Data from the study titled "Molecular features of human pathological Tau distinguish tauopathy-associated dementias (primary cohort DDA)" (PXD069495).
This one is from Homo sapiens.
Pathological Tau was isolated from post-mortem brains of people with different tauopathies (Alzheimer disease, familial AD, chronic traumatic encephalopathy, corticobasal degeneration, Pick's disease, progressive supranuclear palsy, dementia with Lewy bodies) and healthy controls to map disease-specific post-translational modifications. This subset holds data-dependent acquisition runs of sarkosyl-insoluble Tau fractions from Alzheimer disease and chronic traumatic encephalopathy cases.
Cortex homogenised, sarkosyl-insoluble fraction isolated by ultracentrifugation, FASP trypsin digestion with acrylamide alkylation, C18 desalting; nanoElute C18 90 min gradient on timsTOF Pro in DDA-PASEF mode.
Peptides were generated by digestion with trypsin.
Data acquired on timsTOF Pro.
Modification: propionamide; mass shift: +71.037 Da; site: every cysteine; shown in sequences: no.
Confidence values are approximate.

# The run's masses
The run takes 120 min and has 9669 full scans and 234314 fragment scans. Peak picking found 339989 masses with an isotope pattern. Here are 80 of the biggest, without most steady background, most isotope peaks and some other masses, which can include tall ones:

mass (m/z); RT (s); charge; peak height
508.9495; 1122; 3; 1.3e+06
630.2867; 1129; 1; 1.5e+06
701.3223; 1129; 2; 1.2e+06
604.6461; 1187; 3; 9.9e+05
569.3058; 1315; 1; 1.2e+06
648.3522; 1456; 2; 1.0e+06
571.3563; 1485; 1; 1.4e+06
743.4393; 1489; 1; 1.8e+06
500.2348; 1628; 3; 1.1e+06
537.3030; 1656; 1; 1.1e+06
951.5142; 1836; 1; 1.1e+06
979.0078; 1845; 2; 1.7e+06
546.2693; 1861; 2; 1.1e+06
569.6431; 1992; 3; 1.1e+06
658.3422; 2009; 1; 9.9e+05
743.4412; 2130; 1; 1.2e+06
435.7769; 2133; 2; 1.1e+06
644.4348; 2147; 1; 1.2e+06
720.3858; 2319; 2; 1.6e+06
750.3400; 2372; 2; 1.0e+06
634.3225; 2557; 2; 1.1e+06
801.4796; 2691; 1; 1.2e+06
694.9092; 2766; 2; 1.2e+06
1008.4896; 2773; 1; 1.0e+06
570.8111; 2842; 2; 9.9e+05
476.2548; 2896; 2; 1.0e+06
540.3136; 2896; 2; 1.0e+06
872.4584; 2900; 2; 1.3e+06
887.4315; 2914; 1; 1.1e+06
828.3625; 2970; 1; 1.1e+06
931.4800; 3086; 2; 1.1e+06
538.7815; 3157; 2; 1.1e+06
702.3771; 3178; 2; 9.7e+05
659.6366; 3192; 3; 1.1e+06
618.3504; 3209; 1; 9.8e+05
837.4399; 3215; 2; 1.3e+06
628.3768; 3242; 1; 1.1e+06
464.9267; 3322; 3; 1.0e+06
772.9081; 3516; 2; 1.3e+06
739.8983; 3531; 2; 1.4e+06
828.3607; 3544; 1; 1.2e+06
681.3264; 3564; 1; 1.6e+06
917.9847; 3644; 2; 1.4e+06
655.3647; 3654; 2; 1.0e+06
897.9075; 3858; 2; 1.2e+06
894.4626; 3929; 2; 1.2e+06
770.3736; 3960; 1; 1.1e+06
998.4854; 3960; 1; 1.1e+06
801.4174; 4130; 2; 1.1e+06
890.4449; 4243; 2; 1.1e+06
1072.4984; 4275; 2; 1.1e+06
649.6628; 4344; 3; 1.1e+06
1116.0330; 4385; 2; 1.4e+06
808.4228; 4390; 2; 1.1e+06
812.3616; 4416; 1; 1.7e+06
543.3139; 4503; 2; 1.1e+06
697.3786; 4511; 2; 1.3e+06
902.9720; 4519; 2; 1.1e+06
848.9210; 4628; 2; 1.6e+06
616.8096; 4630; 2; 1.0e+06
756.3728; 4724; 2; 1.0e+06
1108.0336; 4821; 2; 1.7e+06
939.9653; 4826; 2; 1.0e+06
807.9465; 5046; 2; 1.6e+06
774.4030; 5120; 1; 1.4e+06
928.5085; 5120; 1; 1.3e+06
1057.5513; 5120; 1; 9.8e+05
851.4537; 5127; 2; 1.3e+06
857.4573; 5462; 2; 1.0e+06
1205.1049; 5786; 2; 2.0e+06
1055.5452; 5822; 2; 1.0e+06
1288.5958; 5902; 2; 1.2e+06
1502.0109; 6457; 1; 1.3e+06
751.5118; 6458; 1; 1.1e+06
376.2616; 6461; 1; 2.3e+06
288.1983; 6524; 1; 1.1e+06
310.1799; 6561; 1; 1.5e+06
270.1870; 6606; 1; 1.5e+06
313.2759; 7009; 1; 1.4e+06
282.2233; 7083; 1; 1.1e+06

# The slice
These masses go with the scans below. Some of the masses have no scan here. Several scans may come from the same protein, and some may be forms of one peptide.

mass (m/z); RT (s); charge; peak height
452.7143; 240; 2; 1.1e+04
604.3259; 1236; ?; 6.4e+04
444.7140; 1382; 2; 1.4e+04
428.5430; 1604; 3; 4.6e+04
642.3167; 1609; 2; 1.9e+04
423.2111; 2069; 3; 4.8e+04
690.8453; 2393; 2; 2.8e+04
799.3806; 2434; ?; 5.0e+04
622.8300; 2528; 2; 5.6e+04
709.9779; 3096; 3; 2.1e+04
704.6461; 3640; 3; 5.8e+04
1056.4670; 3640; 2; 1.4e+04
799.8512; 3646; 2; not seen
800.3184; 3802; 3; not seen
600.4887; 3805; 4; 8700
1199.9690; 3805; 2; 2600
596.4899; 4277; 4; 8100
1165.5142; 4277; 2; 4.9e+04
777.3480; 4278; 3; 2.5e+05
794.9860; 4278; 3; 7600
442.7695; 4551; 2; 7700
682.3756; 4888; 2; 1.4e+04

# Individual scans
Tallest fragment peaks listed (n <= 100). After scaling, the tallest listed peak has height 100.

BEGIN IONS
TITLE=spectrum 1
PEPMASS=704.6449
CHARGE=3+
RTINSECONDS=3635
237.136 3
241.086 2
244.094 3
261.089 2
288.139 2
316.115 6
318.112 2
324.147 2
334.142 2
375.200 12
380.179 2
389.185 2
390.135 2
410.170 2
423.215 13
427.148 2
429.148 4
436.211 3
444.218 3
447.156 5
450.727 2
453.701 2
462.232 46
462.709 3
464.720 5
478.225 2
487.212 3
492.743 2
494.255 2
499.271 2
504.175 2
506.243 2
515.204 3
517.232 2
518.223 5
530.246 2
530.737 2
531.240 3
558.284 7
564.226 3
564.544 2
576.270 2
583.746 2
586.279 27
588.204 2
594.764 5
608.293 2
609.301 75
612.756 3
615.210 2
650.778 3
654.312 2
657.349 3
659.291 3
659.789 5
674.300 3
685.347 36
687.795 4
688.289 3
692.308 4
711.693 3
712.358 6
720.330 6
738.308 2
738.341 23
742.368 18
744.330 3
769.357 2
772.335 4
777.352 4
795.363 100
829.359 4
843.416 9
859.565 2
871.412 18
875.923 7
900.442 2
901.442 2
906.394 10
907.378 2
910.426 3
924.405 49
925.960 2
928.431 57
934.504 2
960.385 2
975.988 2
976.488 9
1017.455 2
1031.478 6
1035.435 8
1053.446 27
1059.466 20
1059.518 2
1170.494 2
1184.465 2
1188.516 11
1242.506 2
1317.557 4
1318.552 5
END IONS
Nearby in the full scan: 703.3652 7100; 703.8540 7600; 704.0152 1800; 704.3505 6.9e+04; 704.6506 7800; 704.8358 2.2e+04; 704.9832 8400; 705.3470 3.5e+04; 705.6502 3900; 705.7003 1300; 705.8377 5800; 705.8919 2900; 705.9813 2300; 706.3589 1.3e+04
Matched peaks: y(3) (375.200) | y(4) (462.232) | y(5) (609.301) | y(6) (738.341) | y(7) (795.363) | y(8) (924.405) | y(8)^2+ (462.709) | y(9) (1053.446) | b(2) (237.136) | b(3) (423.215) | b(4) (586.279) | b(5) (685.347) | b(6) (742.368) | b(7) (871.412) | b(7)^2+ (436.211) | b(8) (928.431) | b(8)^2+ (464.720) | b(9) (1059.466) | b(9)^2+ (530.246) | b(10) (1188.516) | b(10)^2+ (594.764) | b(11) (1317.557) | b(11)^2+ (659.291) | b(12)^2+ (687.795) | y(4)-H2O (444.218) | y(6)-H2O (720.330) | y(7)-H2O (777.352) | y(7)-H2O^2+ (389.185) | y(8)-H2O (906.394) | y(8)-NH3 (907.378) | y(8)-H2O^2+ (453.701) | y(9)-H2O (1035.435) | y(9)-H2O^2+ (518.223) | y(10)-H2O^2+ (583.746) | y(11)-NH3^2+ (612.756) | b(8)-H2O (910.426) | b(10)-H2O (1170.494) | a(4) (558.284) | a(5) (657.349) | a(7) (843.416) | a(8) (900.442) | a(9) (1031.478) | internal GEG (244.094) | internal ME (261.089) | internal EEG (316.115) | internal EGM (318.112) | internal HW (324.147) | internal GEF (334.142) | internal MEE (390.135) | internal EGME (447.156) | internal HWY (487.212) | internal WYVG (506.243) | b(11)^2+ iso1 (659.789) | a(8) iso1 (901.442) | b(11) iso1 (1318.552)
Interpretation: VHWYVGEGMEEGEFSEAR - 99%

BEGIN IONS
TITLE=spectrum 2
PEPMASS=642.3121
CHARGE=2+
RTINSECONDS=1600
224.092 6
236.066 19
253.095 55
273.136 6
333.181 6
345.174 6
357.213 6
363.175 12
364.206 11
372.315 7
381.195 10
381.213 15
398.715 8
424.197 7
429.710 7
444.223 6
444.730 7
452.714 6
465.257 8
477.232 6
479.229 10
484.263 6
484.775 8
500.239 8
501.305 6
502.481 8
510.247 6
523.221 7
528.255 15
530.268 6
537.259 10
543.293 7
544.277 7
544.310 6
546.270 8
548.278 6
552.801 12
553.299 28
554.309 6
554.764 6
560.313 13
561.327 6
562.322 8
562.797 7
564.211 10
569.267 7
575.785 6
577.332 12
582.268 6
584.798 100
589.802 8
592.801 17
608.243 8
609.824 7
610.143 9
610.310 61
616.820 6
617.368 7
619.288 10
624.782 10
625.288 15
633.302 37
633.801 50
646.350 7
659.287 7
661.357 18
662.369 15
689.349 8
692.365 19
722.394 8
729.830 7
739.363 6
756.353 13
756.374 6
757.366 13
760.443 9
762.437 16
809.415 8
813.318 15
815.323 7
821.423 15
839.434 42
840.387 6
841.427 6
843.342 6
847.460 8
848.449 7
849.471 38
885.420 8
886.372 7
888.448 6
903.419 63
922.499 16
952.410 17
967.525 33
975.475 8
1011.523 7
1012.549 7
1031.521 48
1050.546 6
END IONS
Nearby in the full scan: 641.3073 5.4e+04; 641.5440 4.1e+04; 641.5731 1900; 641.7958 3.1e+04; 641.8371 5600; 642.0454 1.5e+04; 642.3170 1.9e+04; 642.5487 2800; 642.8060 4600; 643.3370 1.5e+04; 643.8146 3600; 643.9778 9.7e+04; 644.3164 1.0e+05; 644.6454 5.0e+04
Matched peaks: y(3) (381.213) | y(6) (756.353) | y(8) (1031.521) | y(9)^2+ (584.798) | b(2) (253.095) | b(3) (381.195) | b(4) (528.255) | b(6) (756.374) | b(7) (903.419) | b(9)^2+ (569.267) | y(6)-CH4SO (692.365) | y(7)-CH4SO (839.434) | y(7)-H2O (885.420) | y(8)-CH4SO (967.525) | y(9)-CH4SO^2+ (552.801) | y(9)-H2O^2+ (575.785) | b(3)-H2O (363.175) | b(4)-H2O (510.247) | b(5)-H2O (625.288) | b(7)-NH3 (886.372) | parent-CH4SO^2+ (610.310) | parent-H2O^2+ (633.302) | parent-NH3^2+ (633.801) | internal FDLM[Oxidation] (523.221)
Interpretation: DHKFDLM[Oxidation]YAK - 98%

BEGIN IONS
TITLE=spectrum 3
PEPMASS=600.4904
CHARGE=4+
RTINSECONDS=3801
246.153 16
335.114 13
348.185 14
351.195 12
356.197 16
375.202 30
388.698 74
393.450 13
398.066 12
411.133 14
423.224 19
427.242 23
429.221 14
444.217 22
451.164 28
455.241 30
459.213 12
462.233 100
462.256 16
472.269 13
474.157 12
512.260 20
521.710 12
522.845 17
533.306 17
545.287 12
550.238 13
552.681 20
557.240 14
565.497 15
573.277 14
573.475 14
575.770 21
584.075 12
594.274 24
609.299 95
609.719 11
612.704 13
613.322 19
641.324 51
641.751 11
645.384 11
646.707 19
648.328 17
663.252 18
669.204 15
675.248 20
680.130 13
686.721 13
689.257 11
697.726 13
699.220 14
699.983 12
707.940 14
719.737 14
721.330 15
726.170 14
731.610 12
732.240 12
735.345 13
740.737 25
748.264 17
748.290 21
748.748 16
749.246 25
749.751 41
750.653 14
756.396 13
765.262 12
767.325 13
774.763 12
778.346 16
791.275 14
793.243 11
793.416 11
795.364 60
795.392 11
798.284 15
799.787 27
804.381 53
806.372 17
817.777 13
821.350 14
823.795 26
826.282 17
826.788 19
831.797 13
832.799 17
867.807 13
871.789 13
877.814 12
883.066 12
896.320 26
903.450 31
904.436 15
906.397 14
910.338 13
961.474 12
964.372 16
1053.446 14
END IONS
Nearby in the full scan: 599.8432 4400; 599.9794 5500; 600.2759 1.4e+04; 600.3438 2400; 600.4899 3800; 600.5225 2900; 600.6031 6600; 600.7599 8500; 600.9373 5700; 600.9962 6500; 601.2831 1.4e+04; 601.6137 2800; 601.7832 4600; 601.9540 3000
Against scan 1, the neutral mass is about 287.02 Da heavier. Recurring here: scan 1's y(3), y(4), y(5), y(7) and y(9).
Matched peaks: y(2) (246.153) | y(3) (375.202) | y(4) (462.233) | y(5) (609.299) | y(7) (795.364) | y(9) (1053.446) | y(13)^2+ (748.748) | y(14)^2+ (798.284) | b(4) (455.241) | b(5) (641.324) | b(6) (804.381) | b(7) (903.450) | y(4)-H2O (444.217) | y(7)-NH3 (778.346) | y(8)-H2O (906.397) | a(5) (613.322) | y(13)^2+ iso1 (749.246) | y(13)^2+ iso2 (749.751)
Interpretation: AFVHWYVGEGM[Oxidation]EEGEFSEAR plus an iron(III) ion in place of three protons (+52.911 Da), site not determined - 90%

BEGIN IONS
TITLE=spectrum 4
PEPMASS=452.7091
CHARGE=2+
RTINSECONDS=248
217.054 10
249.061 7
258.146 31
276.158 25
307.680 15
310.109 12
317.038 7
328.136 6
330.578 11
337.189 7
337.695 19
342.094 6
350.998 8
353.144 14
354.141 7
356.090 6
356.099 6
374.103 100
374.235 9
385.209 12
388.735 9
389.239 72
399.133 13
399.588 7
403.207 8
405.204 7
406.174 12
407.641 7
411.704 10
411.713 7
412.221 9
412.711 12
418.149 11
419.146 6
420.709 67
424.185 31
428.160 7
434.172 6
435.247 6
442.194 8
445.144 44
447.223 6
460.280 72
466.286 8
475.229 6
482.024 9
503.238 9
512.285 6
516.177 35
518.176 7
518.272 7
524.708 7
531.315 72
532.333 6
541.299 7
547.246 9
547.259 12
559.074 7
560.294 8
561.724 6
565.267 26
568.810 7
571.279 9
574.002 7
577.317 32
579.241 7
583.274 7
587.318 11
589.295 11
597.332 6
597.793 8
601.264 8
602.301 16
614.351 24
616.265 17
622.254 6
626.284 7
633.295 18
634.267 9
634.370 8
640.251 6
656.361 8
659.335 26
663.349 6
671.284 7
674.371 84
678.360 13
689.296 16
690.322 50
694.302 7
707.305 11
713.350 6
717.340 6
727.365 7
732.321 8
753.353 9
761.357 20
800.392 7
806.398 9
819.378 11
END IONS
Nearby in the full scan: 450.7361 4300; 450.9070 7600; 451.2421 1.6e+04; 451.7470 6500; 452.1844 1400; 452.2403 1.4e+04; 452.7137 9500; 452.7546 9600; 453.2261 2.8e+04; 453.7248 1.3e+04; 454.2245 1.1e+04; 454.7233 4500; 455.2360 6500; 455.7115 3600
Matched peaks: y(2) (276.158) | y(3) (389.239) | y(4) (460.280) | y(5) (531.315) | y(6) (678.360) | b(3) (374.103) | b(4) (445.144) | b(5) (516.177) | y(2)-H2O (258.146) | y(6)-CH4SO (614.351) | b(3)-H2O (356.090) | b(6)-CH4SO (565.267) | parent-CH4SO^2+ (420.709) | internal AALE (385.209) | internal M[Oxidation]AAL (403.207)
Interpretation: [Glu->pyro-Glu]-EDM[Oxidation]AALEK - 60%

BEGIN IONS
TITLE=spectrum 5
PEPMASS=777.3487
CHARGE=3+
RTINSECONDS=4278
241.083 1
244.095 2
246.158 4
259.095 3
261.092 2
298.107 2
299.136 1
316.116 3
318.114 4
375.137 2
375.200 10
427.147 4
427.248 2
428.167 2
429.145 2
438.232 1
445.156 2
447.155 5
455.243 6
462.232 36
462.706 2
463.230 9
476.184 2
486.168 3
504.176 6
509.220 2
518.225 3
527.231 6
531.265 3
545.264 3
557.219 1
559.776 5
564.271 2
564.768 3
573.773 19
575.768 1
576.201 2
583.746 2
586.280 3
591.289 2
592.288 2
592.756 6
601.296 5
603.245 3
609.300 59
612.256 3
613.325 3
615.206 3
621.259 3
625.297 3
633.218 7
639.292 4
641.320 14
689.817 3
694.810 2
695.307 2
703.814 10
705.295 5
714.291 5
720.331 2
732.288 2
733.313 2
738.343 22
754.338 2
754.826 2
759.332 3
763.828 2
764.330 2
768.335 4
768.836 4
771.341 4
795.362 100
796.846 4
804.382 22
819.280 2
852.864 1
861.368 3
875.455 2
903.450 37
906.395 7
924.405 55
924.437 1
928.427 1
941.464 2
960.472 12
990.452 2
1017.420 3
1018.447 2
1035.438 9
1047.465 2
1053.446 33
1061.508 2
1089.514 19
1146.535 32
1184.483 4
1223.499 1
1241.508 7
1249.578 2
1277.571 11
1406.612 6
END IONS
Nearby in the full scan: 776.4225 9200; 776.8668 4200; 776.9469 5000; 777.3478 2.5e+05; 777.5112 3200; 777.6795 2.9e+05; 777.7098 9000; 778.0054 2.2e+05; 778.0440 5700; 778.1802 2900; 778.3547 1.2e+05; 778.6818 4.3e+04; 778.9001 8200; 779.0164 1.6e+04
Against scan 1, the neutral mass is about 218.11 Da heavier. The peaks in common include that scan's y(3), y(4), y(5), y(6), y(7), y(8), y(8)^2+ and y(9). Shifted by that mass: that scan's b(2) to 455.243 (b(4) here), b(3) to 641.320 (b(5) here), b(4) to 804.382 (b(6) here), b(5) to 903.450 (b(7) here), b(6) to 960.472 (b(8) here).
Matched peaks: y(2) (246.158) | y(3) (375.200) | y(4) (462.232) | y(5) (609.300) | y(6) (738.343) | y(7) (795.362) | y(8) (924.405) | y(8)^2+ (462.706) | y(9) (1053.446) | y(9)^2+ (527.231) | y(10) (1184.483) | y(11) (1241.508) | y(11)^2+ (621.259) | y(13)^2+ (714.291) | y(14)^2+ (763.828) | b(4) (455.243) | b(5) (641.320) | b(6) (804.382) | b(7) (903.450) | b(8) (960.472) | b(9) (1089.514) | b(9)^2+ (545.264) | b(10) (1146.535) | b(10)^2+ (573.773) | b(11) (1277.571) | b(11)^2+ (639.292) | b(12) (1406.612) | b(12)^2+ (703.814) | b(13)^2+ (768.335) | b(14)^2+ (796.846) | b(15)^2+ (861.368) | y(5)-H2O (591.289) | y(6)-H2O (720.331) | y(8)-H2O (906.395) | y(9)-H2O (1035.438) | y(9)-H2O^2+ (518.225) | y(10)-H2O^2+ (583.746) | y(11)-H2O (1223.499) | y(11)-H2O^2+ (612.256) | y(14)-H2O^2+ (754.826) | y(18)-H2O^2+ (1047.465) | b(10)-H2O^2+ (564.768) | b(12)-H2O^2+ (694.810) | b(13)-H2O^2+ (759.332) | a(4) (427.248) | a(5) (613.325) | a(7) (875.455) | a(11) (1249.578) | parent-H2O^3+ (771.341) | internal EE-H2O (241.083) | internal GEG (244.095) | internal EE (259.095) | internal ME (261.092) | internal EEG (316.116) | internal EGM (318.114) | internal EEGE (445.156) | internal EGME (447.155) | internal VHWY (586.280) | b(12)-H2O^2+ iso1 (695.307) | y(14)^2+ iso1 (764.330) | b(13)^2+ iso1 (768.836)
Interpretation: AFVHWYVGEGMEEGEFSEAR - 99%

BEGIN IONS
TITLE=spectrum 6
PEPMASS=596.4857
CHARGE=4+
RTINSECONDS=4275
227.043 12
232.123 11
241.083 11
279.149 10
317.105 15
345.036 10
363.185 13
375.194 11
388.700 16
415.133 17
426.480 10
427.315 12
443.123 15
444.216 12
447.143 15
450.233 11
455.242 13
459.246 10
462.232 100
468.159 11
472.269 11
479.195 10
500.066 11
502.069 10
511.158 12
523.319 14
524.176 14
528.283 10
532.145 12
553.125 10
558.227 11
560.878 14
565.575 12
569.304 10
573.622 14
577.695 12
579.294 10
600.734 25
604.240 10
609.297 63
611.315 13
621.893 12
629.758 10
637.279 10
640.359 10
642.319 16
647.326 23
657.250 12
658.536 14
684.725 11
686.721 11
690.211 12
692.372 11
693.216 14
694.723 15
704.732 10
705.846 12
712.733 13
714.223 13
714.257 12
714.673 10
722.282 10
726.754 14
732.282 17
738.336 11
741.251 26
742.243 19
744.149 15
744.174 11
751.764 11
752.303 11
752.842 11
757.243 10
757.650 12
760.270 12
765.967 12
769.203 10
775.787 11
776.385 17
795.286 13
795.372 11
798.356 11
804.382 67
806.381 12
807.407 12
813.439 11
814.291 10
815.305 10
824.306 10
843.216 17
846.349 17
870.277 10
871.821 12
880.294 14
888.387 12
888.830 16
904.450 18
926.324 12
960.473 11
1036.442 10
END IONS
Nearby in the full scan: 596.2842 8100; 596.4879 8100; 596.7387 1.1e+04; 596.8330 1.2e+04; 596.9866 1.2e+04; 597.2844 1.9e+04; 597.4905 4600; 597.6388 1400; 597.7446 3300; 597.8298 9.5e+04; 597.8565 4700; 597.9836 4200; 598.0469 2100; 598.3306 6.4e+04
Compared with scan 3, the neutral mass is about 16.02 Da lighter. Recurring here: scan 3's b(4), b(6), y(3), y(4), y(5) and y(7).
Matched peaks: y(3) (375.194) | y(4) (462.232) | y(5) (609.297) | y(6) (738.336) | y(7) (795.372) | y(15)^2+ (871.821) | y(18)^3+ (722.282) | b(4) (455.242) | b(6) (804.382) | b(8) (960.473) | y(4)-H2O (444.216) | b(14)-H2O^2+ (814.291) | a(6) (776.385) | internal EGME[Cation:Fe] (500.066)
Interpretation: AFVHWYVGEGMEEGEFSEAR with an iron(III) ion in place of three protons (+52.911 Da) (unlocalised) - 90%

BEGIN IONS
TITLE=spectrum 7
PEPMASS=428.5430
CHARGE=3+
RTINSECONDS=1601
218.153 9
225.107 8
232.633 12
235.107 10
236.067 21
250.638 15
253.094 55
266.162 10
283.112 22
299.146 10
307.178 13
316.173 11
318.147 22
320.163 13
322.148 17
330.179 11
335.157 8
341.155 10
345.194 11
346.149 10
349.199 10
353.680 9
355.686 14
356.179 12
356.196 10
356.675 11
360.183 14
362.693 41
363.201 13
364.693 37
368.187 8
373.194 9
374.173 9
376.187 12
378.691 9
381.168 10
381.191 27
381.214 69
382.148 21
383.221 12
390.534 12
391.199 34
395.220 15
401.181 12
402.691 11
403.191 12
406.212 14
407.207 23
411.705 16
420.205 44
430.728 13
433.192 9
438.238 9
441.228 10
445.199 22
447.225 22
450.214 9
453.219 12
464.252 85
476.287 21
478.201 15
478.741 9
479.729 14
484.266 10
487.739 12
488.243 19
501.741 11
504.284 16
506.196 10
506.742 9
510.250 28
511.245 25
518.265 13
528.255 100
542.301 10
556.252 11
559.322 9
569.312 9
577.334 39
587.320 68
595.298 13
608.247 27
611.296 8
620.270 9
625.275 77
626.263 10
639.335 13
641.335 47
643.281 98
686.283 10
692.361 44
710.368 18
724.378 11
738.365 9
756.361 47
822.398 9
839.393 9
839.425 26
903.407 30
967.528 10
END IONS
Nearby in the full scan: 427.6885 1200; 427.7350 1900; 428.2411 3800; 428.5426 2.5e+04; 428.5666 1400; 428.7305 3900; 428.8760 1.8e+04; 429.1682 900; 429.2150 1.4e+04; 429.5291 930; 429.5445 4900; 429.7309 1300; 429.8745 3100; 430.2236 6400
Same neutral mass as scan 2, in a different charge state and at about the same time. The peaks in common include scan 2's b(2), b(3), b(4), b(6), b(7) and y(3).
Matched peaks: y(2) (218.153) | y(3) (381.214) | y(5) (641.335) | b(2) (253.094) | b(3) (381.191) | b(4) (528.255) | b(5) (643.281) | b(5)^2+ (322.148) | b(6) (756.361) | b(6)^2+ (378.691) | b(7) (903.407) | y(4)-CH4SO (464.252) | y(5)-CH4SO (577.334) | y(6)-CH4SO (692.361) | y(8)-CH4SO (967.528) | b(4)-H2O (510.250) | b(5)-H2O (625.275) | b(5)-NH3 (626.263) | b(6)-H2O (738.365) | parent-CH4SO^3+ (407.207) | internal FDL (376.187) | internal M[Oxidation]YA (382.148) | internal KFD (391.199) | internal KFDL (504.284)
Interpretation: DHKFDLM[Oxidation]YAK - 99%

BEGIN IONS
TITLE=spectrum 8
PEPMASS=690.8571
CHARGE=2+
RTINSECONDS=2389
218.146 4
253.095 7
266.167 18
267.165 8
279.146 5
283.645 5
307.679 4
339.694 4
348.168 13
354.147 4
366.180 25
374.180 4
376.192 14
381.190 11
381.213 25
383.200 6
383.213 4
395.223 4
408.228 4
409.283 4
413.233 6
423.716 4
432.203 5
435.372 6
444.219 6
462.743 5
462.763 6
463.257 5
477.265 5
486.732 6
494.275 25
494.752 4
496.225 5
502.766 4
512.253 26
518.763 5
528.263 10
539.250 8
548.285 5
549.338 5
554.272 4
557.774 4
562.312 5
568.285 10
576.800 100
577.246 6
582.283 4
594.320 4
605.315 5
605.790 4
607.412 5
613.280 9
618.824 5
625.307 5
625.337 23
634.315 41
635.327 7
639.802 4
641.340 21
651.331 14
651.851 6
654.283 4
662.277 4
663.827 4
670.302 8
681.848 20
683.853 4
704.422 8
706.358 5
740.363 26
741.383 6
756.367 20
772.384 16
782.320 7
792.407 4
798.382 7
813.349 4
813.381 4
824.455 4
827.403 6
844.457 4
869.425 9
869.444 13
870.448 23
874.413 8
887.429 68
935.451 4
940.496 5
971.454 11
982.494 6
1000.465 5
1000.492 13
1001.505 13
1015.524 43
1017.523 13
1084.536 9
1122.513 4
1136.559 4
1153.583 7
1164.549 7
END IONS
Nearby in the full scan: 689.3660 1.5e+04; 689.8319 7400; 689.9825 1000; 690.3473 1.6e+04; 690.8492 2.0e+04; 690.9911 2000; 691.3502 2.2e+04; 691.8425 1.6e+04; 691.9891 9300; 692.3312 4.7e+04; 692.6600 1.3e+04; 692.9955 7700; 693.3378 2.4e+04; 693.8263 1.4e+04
Against scan 7, this peptide measures about 97.09 Da heavier. Shared peaks include that scan's y(2) and y(3). Shifted by that mass: that scan's b(7) to 1000.492 (b(8) here).
Matched peaks: y(2) (218.146) | y(3) (381.213) | y(4) (512.253) | y(5) (625.337) | y(6) (740.363) | y(7) (887.429) | y(7)^2+ (444.219) | y(8) (1015.524) | y(9)^2+ (576.800) | y(10)^2+ (634.315) | b(3) (366.180) | b(4) (494.275) | b(5) (641.340) | b(6) (756.367) | b(7) (869.444) | b(8) (1000.492) | b(9)^2+ (582.283) | y(7)-H2O (869.425) | y(9)-NH3^2+ (568.285) | y(10)-H2O^2+ (625.307) | b(3)-H2O (348.168) | b(8)-H2O (982.494) | parent-H2O^2+ (681.848) | internal DH (253.095) | internal DHK (381.190) | b(8) iso1 (1001.505)
Interpretation: LDHKFDLMYAK - 99%

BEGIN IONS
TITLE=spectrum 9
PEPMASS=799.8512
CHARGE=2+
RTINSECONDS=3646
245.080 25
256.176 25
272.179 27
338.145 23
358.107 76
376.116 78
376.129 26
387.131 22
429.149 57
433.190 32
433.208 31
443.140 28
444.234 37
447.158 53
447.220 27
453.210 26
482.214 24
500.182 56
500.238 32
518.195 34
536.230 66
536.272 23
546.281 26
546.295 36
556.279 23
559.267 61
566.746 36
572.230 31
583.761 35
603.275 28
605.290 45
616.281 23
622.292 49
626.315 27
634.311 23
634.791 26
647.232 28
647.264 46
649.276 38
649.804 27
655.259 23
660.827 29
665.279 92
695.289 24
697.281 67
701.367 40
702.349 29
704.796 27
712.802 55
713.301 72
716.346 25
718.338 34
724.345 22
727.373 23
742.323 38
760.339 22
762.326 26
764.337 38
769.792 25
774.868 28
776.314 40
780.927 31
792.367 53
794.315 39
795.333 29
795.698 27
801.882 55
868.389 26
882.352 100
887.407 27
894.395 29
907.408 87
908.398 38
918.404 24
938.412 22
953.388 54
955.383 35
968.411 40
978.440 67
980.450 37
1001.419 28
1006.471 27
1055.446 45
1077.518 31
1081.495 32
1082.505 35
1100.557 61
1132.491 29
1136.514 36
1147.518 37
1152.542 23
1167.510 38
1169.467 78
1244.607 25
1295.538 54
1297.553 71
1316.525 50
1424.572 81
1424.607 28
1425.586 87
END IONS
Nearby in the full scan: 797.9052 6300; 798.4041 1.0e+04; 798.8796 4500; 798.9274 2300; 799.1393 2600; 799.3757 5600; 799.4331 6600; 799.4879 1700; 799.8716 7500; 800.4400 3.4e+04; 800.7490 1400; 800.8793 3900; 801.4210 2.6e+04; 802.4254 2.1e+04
Matched peaks: y(4) (433.190) | y(8) (968.411) | y(9) (1081.495) | y(10) (1152.542) | b(2) (245.080) | b(3) (376.116) | b(4) (447.158) | b(5) (518.195) | b(10)^2+ (583.761) | b(11) (1295.538) | b(12) (1424.572) | b(12)^2+ (712.802) | b(13)^2+ (762.326) | b(3)-H2O (358.107) | b(4)-H2O (429.149) | b(5)-H2O (500.182) | b(12)^2+ iso1 (713.301) | y(9) iso1 (1082.505) | b(12) iso1 (1425.586)
Interpretation: EDMAALEKDYEEVG - 99%

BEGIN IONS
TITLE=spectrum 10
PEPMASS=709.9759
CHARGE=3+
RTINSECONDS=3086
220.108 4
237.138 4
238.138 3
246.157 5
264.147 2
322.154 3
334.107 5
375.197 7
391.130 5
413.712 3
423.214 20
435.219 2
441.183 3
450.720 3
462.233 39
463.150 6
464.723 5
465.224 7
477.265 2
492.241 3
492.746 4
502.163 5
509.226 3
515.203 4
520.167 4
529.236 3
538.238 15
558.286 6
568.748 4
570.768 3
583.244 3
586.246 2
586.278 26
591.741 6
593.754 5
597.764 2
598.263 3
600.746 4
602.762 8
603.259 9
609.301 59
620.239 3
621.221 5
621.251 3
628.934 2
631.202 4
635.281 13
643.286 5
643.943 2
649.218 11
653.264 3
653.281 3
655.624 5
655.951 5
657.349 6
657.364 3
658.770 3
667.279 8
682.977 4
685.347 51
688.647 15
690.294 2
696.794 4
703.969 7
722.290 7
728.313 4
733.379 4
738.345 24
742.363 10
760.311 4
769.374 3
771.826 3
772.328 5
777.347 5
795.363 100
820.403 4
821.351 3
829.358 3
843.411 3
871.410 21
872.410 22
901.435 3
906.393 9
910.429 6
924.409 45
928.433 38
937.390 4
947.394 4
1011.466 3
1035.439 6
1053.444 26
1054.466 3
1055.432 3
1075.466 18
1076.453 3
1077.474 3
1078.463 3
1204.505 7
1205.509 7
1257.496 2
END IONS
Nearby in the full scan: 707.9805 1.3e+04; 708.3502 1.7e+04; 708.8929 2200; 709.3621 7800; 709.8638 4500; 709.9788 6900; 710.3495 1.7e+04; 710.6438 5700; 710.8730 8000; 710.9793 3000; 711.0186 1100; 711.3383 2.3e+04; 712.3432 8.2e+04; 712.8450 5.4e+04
Compared with scan 1, the neutral mass is about 15.99 Da heavier. Shared peaks include scan 1's b(8)^2+, y(3), y(4), y(5), y(6), y(7), y(8) and y(9). Shifted by that mass, divided by the ion's charge: scan 1's b(9) to 1075.466, b(9)^2+ to 538.238, b(10) to 1204.505, b(10)^2+ to 602.762, b(11)^2+ to 667.279.
Matched peaks: y(2) (246.157) | y(3) (375.197) | y(4) (462.233) | y(5) (609.301) | y(6) (738.345) | y(7) (795.363) | y(8) (924.409) | y(9) (1053.444) | y(10)^2+ (600.746) | y(11) (1257.496) | y(13)^2+ (722.290) | y(14)^2+ (771.826) | b(2) (237.138) | b(3) (423.214) | b(4) (586.278) | b(5) (685.347) | b(6) (742.363) | b(7) (871.410) | b(8) (928.433) | b(8)^2+ (464.723) | b(9) (1075.466) | b(9)^2+ (538.238) | b(10) (1204.505) | b(10)^2+ (602.762) | b(11)^2+ (667.279) | b(13)^2+ (760.311) | y(7)-H2O (777.347) | y(8)-H2O (906.393) | y(9)-H2O (1035.439) | y(10)-CH4SO^2+ (568.748) | y(10)-H2O^2+ (591.741) | y(13)-CH4SO^2+ (690.294) | y(16)-H2O^2+ (937.390) | b(8)-H2O (910.429) | b(9)-CH4SO (1011.466) | b(9)-H2O^2+ (529.236) | b(10)-H2O^2+ (593.754) | a(4) (558.286) | a(5) (657.349) | a(7) (843.411) | parent-CH4SO^3+ (688.647) | parent-H2O^3+ (703.969) | internal EGM[Oxidation] (334.107) | internal GEGM[Oxidation] (391.130) | internal EGM[Oxidation]E (463.150) | b(10)^2+ iso1 (603.259) | b(7) iso1 (872.410) | b(10) iso1 (1205.509)
Interpretation: VHWYVGEGM[Oxidation]EEGEFSEAR - 99%

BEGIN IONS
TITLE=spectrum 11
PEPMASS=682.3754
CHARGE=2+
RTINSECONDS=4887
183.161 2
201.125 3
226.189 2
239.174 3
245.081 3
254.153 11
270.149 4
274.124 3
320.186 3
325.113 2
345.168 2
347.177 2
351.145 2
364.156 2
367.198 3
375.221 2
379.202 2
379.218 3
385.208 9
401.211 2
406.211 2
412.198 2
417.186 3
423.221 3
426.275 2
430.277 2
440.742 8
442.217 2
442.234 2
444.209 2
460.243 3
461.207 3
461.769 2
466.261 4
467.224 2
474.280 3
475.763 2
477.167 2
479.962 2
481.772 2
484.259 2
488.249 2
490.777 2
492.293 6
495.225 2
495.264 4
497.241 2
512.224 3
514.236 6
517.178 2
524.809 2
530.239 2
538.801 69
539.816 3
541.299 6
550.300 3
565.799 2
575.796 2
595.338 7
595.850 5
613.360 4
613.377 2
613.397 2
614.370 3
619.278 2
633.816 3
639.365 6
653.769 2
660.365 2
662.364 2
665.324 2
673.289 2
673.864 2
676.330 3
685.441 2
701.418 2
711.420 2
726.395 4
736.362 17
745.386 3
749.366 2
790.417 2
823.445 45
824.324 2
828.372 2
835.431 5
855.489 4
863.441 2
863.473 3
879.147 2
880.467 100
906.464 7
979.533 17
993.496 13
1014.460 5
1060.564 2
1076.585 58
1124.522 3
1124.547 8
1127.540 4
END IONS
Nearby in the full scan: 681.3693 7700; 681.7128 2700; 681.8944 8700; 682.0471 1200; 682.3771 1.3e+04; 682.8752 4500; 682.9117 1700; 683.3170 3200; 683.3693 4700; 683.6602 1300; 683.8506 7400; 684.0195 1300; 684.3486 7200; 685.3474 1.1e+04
Matched peaks: y(3) (379.202) | y(4) (492.293) | y(5) (639.365) | y(6) (726.395) | y(7) (823.445) | y(8) (880.467) | y(8)^2+ (440.742) | y(9) (979.533) | y(10) (1076.585) | y(10)^2+ (538.801) | y(11)^2+ (595.338) | b(4) (385.208) | b(6) (541.299) | y(4)-H2O (474.280) | y(8)-NH3 (863.441) | b(3)-H2O (270.149) | b(4)-H2O (367.198) | b(5)-H2O (466.261) | parent-NH3^2+ (673.864) | internal SL (201.125)
Interpretation: SSLPVGPSFLGFR - 99%

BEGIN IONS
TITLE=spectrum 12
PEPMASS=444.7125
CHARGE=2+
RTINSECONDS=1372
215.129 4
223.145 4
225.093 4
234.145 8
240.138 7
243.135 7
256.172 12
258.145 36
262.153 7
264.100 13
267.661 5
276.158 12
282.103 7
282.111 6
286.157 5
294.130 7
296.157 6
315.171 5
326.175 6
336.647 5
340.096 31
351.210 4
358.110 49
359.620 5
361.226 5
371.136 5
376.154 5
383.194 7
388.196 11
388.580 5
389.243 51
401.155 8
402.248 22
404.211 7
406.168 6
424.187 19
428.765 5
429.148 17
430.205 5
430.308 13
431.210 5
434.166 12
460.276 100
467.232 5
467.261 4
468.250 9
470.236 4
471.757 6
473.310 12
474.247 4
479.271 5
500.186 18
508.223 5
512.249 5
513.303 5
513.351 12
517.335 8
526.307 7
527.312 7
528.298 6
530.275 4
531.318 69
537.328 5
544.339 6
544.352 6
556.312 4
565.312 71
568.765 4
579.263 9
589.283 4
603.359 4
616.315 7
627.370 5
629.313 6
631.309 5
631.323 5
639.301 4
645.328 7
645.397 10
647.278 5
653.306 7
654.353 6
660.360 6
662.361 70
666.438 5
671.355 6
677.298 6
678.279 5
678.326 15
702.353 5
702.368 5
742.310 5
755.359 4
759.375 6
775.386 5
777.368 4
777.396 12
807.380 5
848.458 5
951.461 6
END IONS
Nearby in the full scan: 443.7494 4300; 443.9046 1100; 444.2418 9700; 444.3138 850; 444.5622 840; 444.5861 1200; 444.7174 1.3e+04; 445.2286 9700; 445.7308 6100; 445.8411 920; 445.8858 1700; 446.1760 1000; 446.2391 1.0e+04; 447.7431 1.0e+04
Matched peaks: y(2) (276.158) | y(3) (389.243) | y(4) (460.276) | y(5) (531.318) | y(6) (662.361) | y(7) (777.396) | b(3) (358.110) | b(4) (429.148) | b(5) (500.186) | b(7) (742.310) | y(2)-H2O (258.145) | y(5)-H2O (513.303) | y(6)-NH3 (645.328) | y(7)-H2O (759.375) | b(3)-H2O (340.096) | a(4) (401.155) | internal LE (243.135)
Interpretation: [Glu->pyro-Glu]-EDMAALEK - 75%

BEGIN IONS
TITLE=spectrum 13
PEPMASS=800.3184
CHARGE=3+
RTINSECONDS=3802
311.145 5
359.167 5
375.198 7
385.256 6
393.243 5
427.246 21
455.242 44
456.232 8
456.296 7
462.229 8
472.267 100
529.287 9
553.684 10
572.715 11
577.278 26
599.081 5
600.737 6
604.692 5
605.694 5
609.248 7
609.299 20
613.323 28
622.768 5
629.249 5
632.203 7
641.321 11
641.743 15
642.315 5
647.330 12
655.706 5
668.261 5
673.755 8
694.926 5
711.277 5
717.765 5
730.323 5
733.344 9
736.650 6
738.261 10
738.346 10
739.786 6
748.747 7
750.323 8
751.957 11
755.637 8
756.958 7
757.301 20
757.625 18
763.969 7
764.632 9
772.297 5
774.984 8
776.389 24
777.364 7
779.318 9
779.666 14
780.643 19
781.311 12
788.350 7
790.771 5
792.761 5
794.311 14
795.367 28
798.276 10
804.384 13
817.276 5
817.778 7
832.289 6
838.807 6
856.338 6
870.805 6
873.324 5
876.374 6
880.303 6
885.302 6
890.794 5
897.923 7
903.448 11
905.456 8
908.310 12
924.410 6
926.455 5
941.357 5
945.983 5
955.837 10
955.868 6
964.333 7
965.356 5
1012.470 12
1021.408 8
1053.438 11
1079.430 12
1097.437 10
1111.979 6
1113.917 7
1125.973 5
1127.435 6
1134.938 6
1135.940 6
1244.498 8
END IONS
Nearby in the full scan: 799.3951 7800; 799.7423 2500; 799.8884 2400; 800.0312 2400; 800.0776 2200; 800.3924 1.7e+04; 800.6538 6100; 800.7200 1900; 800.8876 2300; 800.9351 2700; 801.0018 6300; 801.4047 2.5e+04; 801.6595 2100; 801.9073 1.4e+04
Same neutral mass as scan 3, in a different charge state and at about the same time. Recurring here: that scan's b(7), y(3), y(4), y(5), y(7), y(9), y(13)^2+ and y(14)^2+.
Matched peaks: y(3) (375.198) | y(4) (462.229) | y(5) (609.299) | y(6) (738.346) | y(7) (795.367) | y(8) (924.410) | y(9) (1053.438) | y(10)^2+ (600.737) | y(11)^2+ (629.249) | y(13)^2+ (748.747) | y(14)^2+ (798.276) | b(4) (455.242) | b(5) (641.321) | b(6) (804.384) | b(7) (903.448) | b(11)^2+ (673.755) | b(12)^2+ (738.261) | y(7)-H2O (777.364) | y(15)-H2O^2+ (870.805) | y(16)-NH3^2+ (964.333) | a(4) (427.246) | a(5) (613.323) | a(6) (776.389) | parent-H2O^3+ (794.311)
Interpretation: AFVHWYVGEGM[Oxidation]EEGEFSEAR and an iron(III) ion in place of three protons (+52.911 Da), position not fixed by the fragments - 90%

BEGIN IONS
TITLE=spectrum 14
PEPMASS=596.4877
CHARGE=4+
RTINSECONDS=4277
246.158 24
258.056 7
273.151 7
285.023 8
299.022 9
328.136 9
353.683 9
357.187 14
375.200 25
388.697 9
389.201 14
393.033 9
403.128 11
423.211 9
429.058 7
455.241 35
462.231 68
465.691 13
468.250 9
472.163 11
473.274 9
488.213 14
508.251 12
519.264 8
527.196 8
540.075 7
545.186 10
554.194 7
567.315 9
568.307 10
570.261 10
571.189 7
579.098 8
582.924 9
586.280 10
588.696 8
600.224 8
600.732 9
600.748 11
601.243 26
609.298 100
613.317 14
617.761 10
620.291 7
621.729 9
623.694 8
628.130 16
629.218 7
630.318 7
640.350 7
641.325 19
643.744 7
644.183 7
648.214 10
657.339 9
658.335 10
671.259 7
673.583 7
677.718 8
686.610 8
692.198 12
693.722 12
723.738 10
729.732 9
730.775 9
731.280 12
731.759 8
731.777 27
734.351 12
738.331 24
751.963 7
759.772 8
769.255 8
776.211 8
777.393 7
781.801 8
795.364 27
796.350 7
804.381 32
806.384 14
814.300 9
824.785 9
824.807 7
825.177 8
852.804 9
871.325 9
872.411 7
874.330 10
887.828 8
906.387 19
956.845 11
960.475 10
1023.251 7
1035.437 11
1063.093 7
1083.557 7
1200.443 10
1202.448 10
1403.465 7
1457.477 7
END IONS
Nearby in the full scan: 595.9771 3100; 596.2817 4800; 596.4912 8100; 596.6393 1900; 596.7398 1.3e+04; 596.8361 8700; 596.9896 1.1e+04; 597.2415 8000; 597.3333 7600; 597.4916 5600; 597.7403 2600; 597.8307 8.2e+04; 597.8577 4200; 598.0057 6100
Same precursor as scan 6 and at about the same time. A modification may sit on another residue here, which would move the fragments between the two sites. Shared peaks include that scan's b(4), b(6), b(8), y(3), y(4), y(5), y(6) and y(7).
Matched peaks: y(2) (246.158) | y(3) (375.200) | y(4) (462.231) | y(5) (609.298) | y(6) (738.331) | y(7) (795.364) | b(4) (455.241) | b(5) (641.325) | b(6) (804.381) | b(8) (960.475) | b(10)^2+ (600.224) | b(15)^2+ (887.828) | y(3)-H2O (357.187) | y(8)-H2O (906.387) | y(9)-H2O (1035.437) | b(14)-H2O^2+ (814.300) | internal VHW (423.211) | internal VHWY (586.280)
Interpretation: AFVHWYVGEGMEEGEFSEAR, carrying an iron(III) ion in place of three protons (+52.911 Da) at an undetermined site - 90%

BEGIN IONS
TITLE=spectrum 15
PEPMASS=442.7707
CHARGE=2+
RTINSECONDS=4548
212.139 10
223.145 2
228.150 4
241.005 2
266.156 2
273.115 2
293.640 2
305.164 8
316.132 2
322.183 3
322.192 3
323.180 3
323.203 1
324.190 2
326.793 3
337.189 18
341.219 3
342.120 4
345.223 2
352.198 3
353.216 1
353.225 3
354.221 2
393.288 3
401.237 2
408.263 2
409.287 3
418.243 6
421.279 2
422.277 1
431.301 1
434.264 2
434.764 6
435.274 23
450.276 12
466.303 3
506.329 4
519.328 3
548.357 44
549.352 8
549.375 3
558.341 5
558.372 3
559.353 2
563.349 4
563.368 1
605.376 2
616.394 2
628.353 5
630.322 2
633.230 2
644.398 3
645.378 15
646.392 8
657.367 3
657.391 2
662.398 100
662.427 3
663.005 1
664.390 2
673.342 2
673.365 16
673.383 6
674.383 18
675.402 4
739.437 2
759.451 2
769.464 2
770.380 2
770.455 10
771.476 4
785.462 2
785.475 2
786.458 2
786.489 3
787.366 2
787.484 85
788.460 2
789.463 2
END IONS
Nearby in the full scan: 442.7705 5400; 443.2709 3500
Matched peaks: y(2) (322.183) | y(3) (435.274) | y(4) (548.357) | y(7) (787.484) | b(4) (337.189) | b(5) (450.276) | b(6) (563.349) | y(2)-NH3 (305.164) | y(3)-NH3 (418.243) | y(7)-NH3 (770.455) | a(5) (422.277) | parent-NH3^2+ (434.264) | internal PAALL (466.303)
Interpretation: PPAALLFR - 90%

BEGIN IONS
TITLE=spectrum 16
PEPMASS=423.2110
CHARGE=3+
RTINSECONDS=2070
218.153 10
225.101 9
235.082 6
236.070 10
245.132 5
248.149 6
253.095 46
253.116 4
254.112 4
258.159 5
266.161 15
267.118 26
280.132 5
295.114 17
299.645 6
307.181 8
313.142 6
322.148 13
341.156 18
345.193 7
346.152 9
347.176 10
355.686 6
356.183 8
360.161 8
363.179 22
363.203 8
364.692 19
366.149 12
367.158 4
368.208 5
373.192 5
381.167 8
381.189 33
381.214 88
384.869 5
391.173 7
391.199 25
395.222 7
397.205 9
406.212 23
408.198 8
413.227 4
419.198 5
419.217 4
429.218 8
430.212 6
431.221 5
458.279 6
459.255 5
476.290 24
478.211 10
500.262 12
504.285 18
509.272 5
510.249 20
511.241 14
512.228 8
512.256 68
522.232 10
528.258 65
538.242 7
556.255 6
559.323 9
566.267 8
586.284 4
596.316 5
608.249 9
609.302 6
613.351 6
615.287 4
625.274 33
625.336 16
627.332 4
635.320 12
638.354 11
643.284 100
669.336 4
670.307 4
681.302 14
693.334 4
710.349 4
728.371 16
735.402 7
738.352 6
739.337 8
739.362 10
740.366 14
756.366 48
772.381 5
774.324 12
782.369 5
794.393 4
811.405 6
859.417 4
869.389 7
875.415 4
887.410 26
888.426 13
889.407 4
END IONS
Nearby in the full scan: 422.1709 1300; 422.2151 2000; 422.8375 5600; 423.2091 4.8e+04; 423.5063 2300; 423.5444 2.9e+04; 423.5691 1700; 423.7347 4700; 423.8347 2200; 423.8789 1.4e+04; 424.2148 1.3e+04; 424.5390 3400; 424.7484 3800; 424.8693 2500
Relative to scan 7, this peptide measures about 16.00 Da lighter. Recurring here: scan 7's b(2), b(3), b(4), b(5), b(5)^2+, b(6), y(2) and y(3). Moved by the same mass: that scan's b(7) to 887.410, y(5) to 625.336.
Matched peaks: y(2) (218.153) | y(3) (381.214) | y(4) (512.256) | y(5) (625.336) | y(6) (740.366) | y(9)^3+ (384.869) | b(2) (253.095) | b(3) (381.189) | b(4) (528.258) | b(5) (643.284) | b(5)^2+ (322.148) | b(6) (756.366) | b(7) (887.410) | y(3)-H2O (363.203) | b(2)-H2O (235.082) | b(3)-H2O (363.179) | b(4)-H2O (510.249) | b(5)-H2O (625.274) | b(5)-H2O^2+ (313.142) | b(6)-H2O (738.352) | b(6)-NH3 (739.337) | b(7)-H2O (869.389) | a(2) (225.101) | a(4) (500.262) | a(5) (615.287) | a(6) (728.371) | a(7) (859.417) | internal LM (245.132) | internal HK (266.161) | internal MY-CO (267.118) | internal MY (295.114) | internal DLM (360.161) | internal MYA (366.149) | internal KFD (391.199) | internal LMY (408.198) | internal KFDL (504.285)
Interpretation: DHKFDLMYAK - 99%

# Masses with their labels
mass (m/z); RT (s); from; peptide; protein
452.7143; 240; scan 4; [Glu->pyro-Glu]-EDM[Oxidation]AALEK (uncertain); TUBA1A (or a close relative), if the peptide is right
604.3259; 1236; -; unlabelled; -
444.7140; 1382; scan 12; [Glu->pyro-Glu]-EDMAALEK (uncertain); TUBA1A (or a close relative), if the peptide is right
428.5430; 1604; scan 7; DHKFDLM[Oxidation]YAK; TUBA1A (or a close relative)
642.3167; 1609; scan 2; DHKFDLM[Oxidation]YAK; TUBA1A (or a close relative)
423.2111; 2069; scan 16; DHKFDLMYAK; TUBA1A (or a close relative)
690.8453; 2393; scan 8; LDHKFDLMYAK; TUBA1A (or a close relative)
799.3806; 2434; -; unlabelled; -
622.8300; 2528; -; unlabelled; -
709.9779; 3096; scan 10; VHWYVGEGM[Oxidation]EEGEFSEAR; TUBA1A (or a close relative)
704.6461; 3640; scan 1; VHWYVGEGMEEGEFSEAR; TUBA1A (or a close relative)
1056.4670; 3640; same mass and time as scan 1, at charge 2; VHWYVGEGMEEGEFSEAR; TUBA1A (or a close relative)
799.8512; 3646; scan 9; EDMAALEKDYEEVG; TUBA1A (or a close relative)
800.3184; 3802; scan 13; AFVHWYVGEGM[Oxidation]EEGEFSEAR plus an iron(III) ion in place of three protons (+52.911 Da), site not determined; TUBA1A (or a close relative)
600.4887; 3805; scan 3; AFVHWYVGEGM[Oxidation]EEGEFSEAR + an iron(III) ion in place of three protons (+52.911 Da) (site open); TUBA1A (or a close relative)
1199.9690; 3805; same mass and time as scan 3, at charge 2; AFVHWYVGEGM[Oxidation]EEGEFSEAR and an iron(III) ion in place of three protons (+52.911 Da), position not fixed by the fragments; TUBA1A (or a close relative)
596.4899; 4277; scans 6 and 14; AFVHWYVGEGMEEGEFSEAR plus an iron(III) ion in place of three protons (+52.911 Da), site not determined; TUBA1A (or a close relative)
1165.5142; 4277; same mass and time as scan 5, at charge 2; AFVHWYVGEGMEEGEFSEAR; TUBA1A (or a close relative)
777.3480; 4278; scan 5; AFVHWYVGEGMEEGEFSEAR; TUBA1A (or a close relative)
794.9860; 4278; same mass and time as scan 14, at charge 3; AFVHWYVGEGMEEGEFSEAR, carrying an iron(III) ion in place of three protons (+52.911 Da) at an undetermined site; TUBA1A (or a close relative)
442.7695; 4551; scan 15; PPAALLFR; FAM120C
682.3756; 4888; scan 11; SSLPVGPSFLGFR; FAM120C

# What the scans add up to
- Scans 1, 2, 3, 5, 6, 7, 8, 9, 10, 13, 14 and 16: 5 peptides of Tubulin alpha-1A chain (TUBA1A, Q71U36). These scans cover residues 391-401 and 403-436 of its 451 residues. Each could also come from a close relative. Scans 4 and 12 may belong here too.
- Scans 11 and 15: 2 peptides of Constitutive coactivator of PPAR-gamma-like protein 2 (FAM120C, Q9NX05). These scans cover residues 410-422 and 648-655 of its 1096 residues.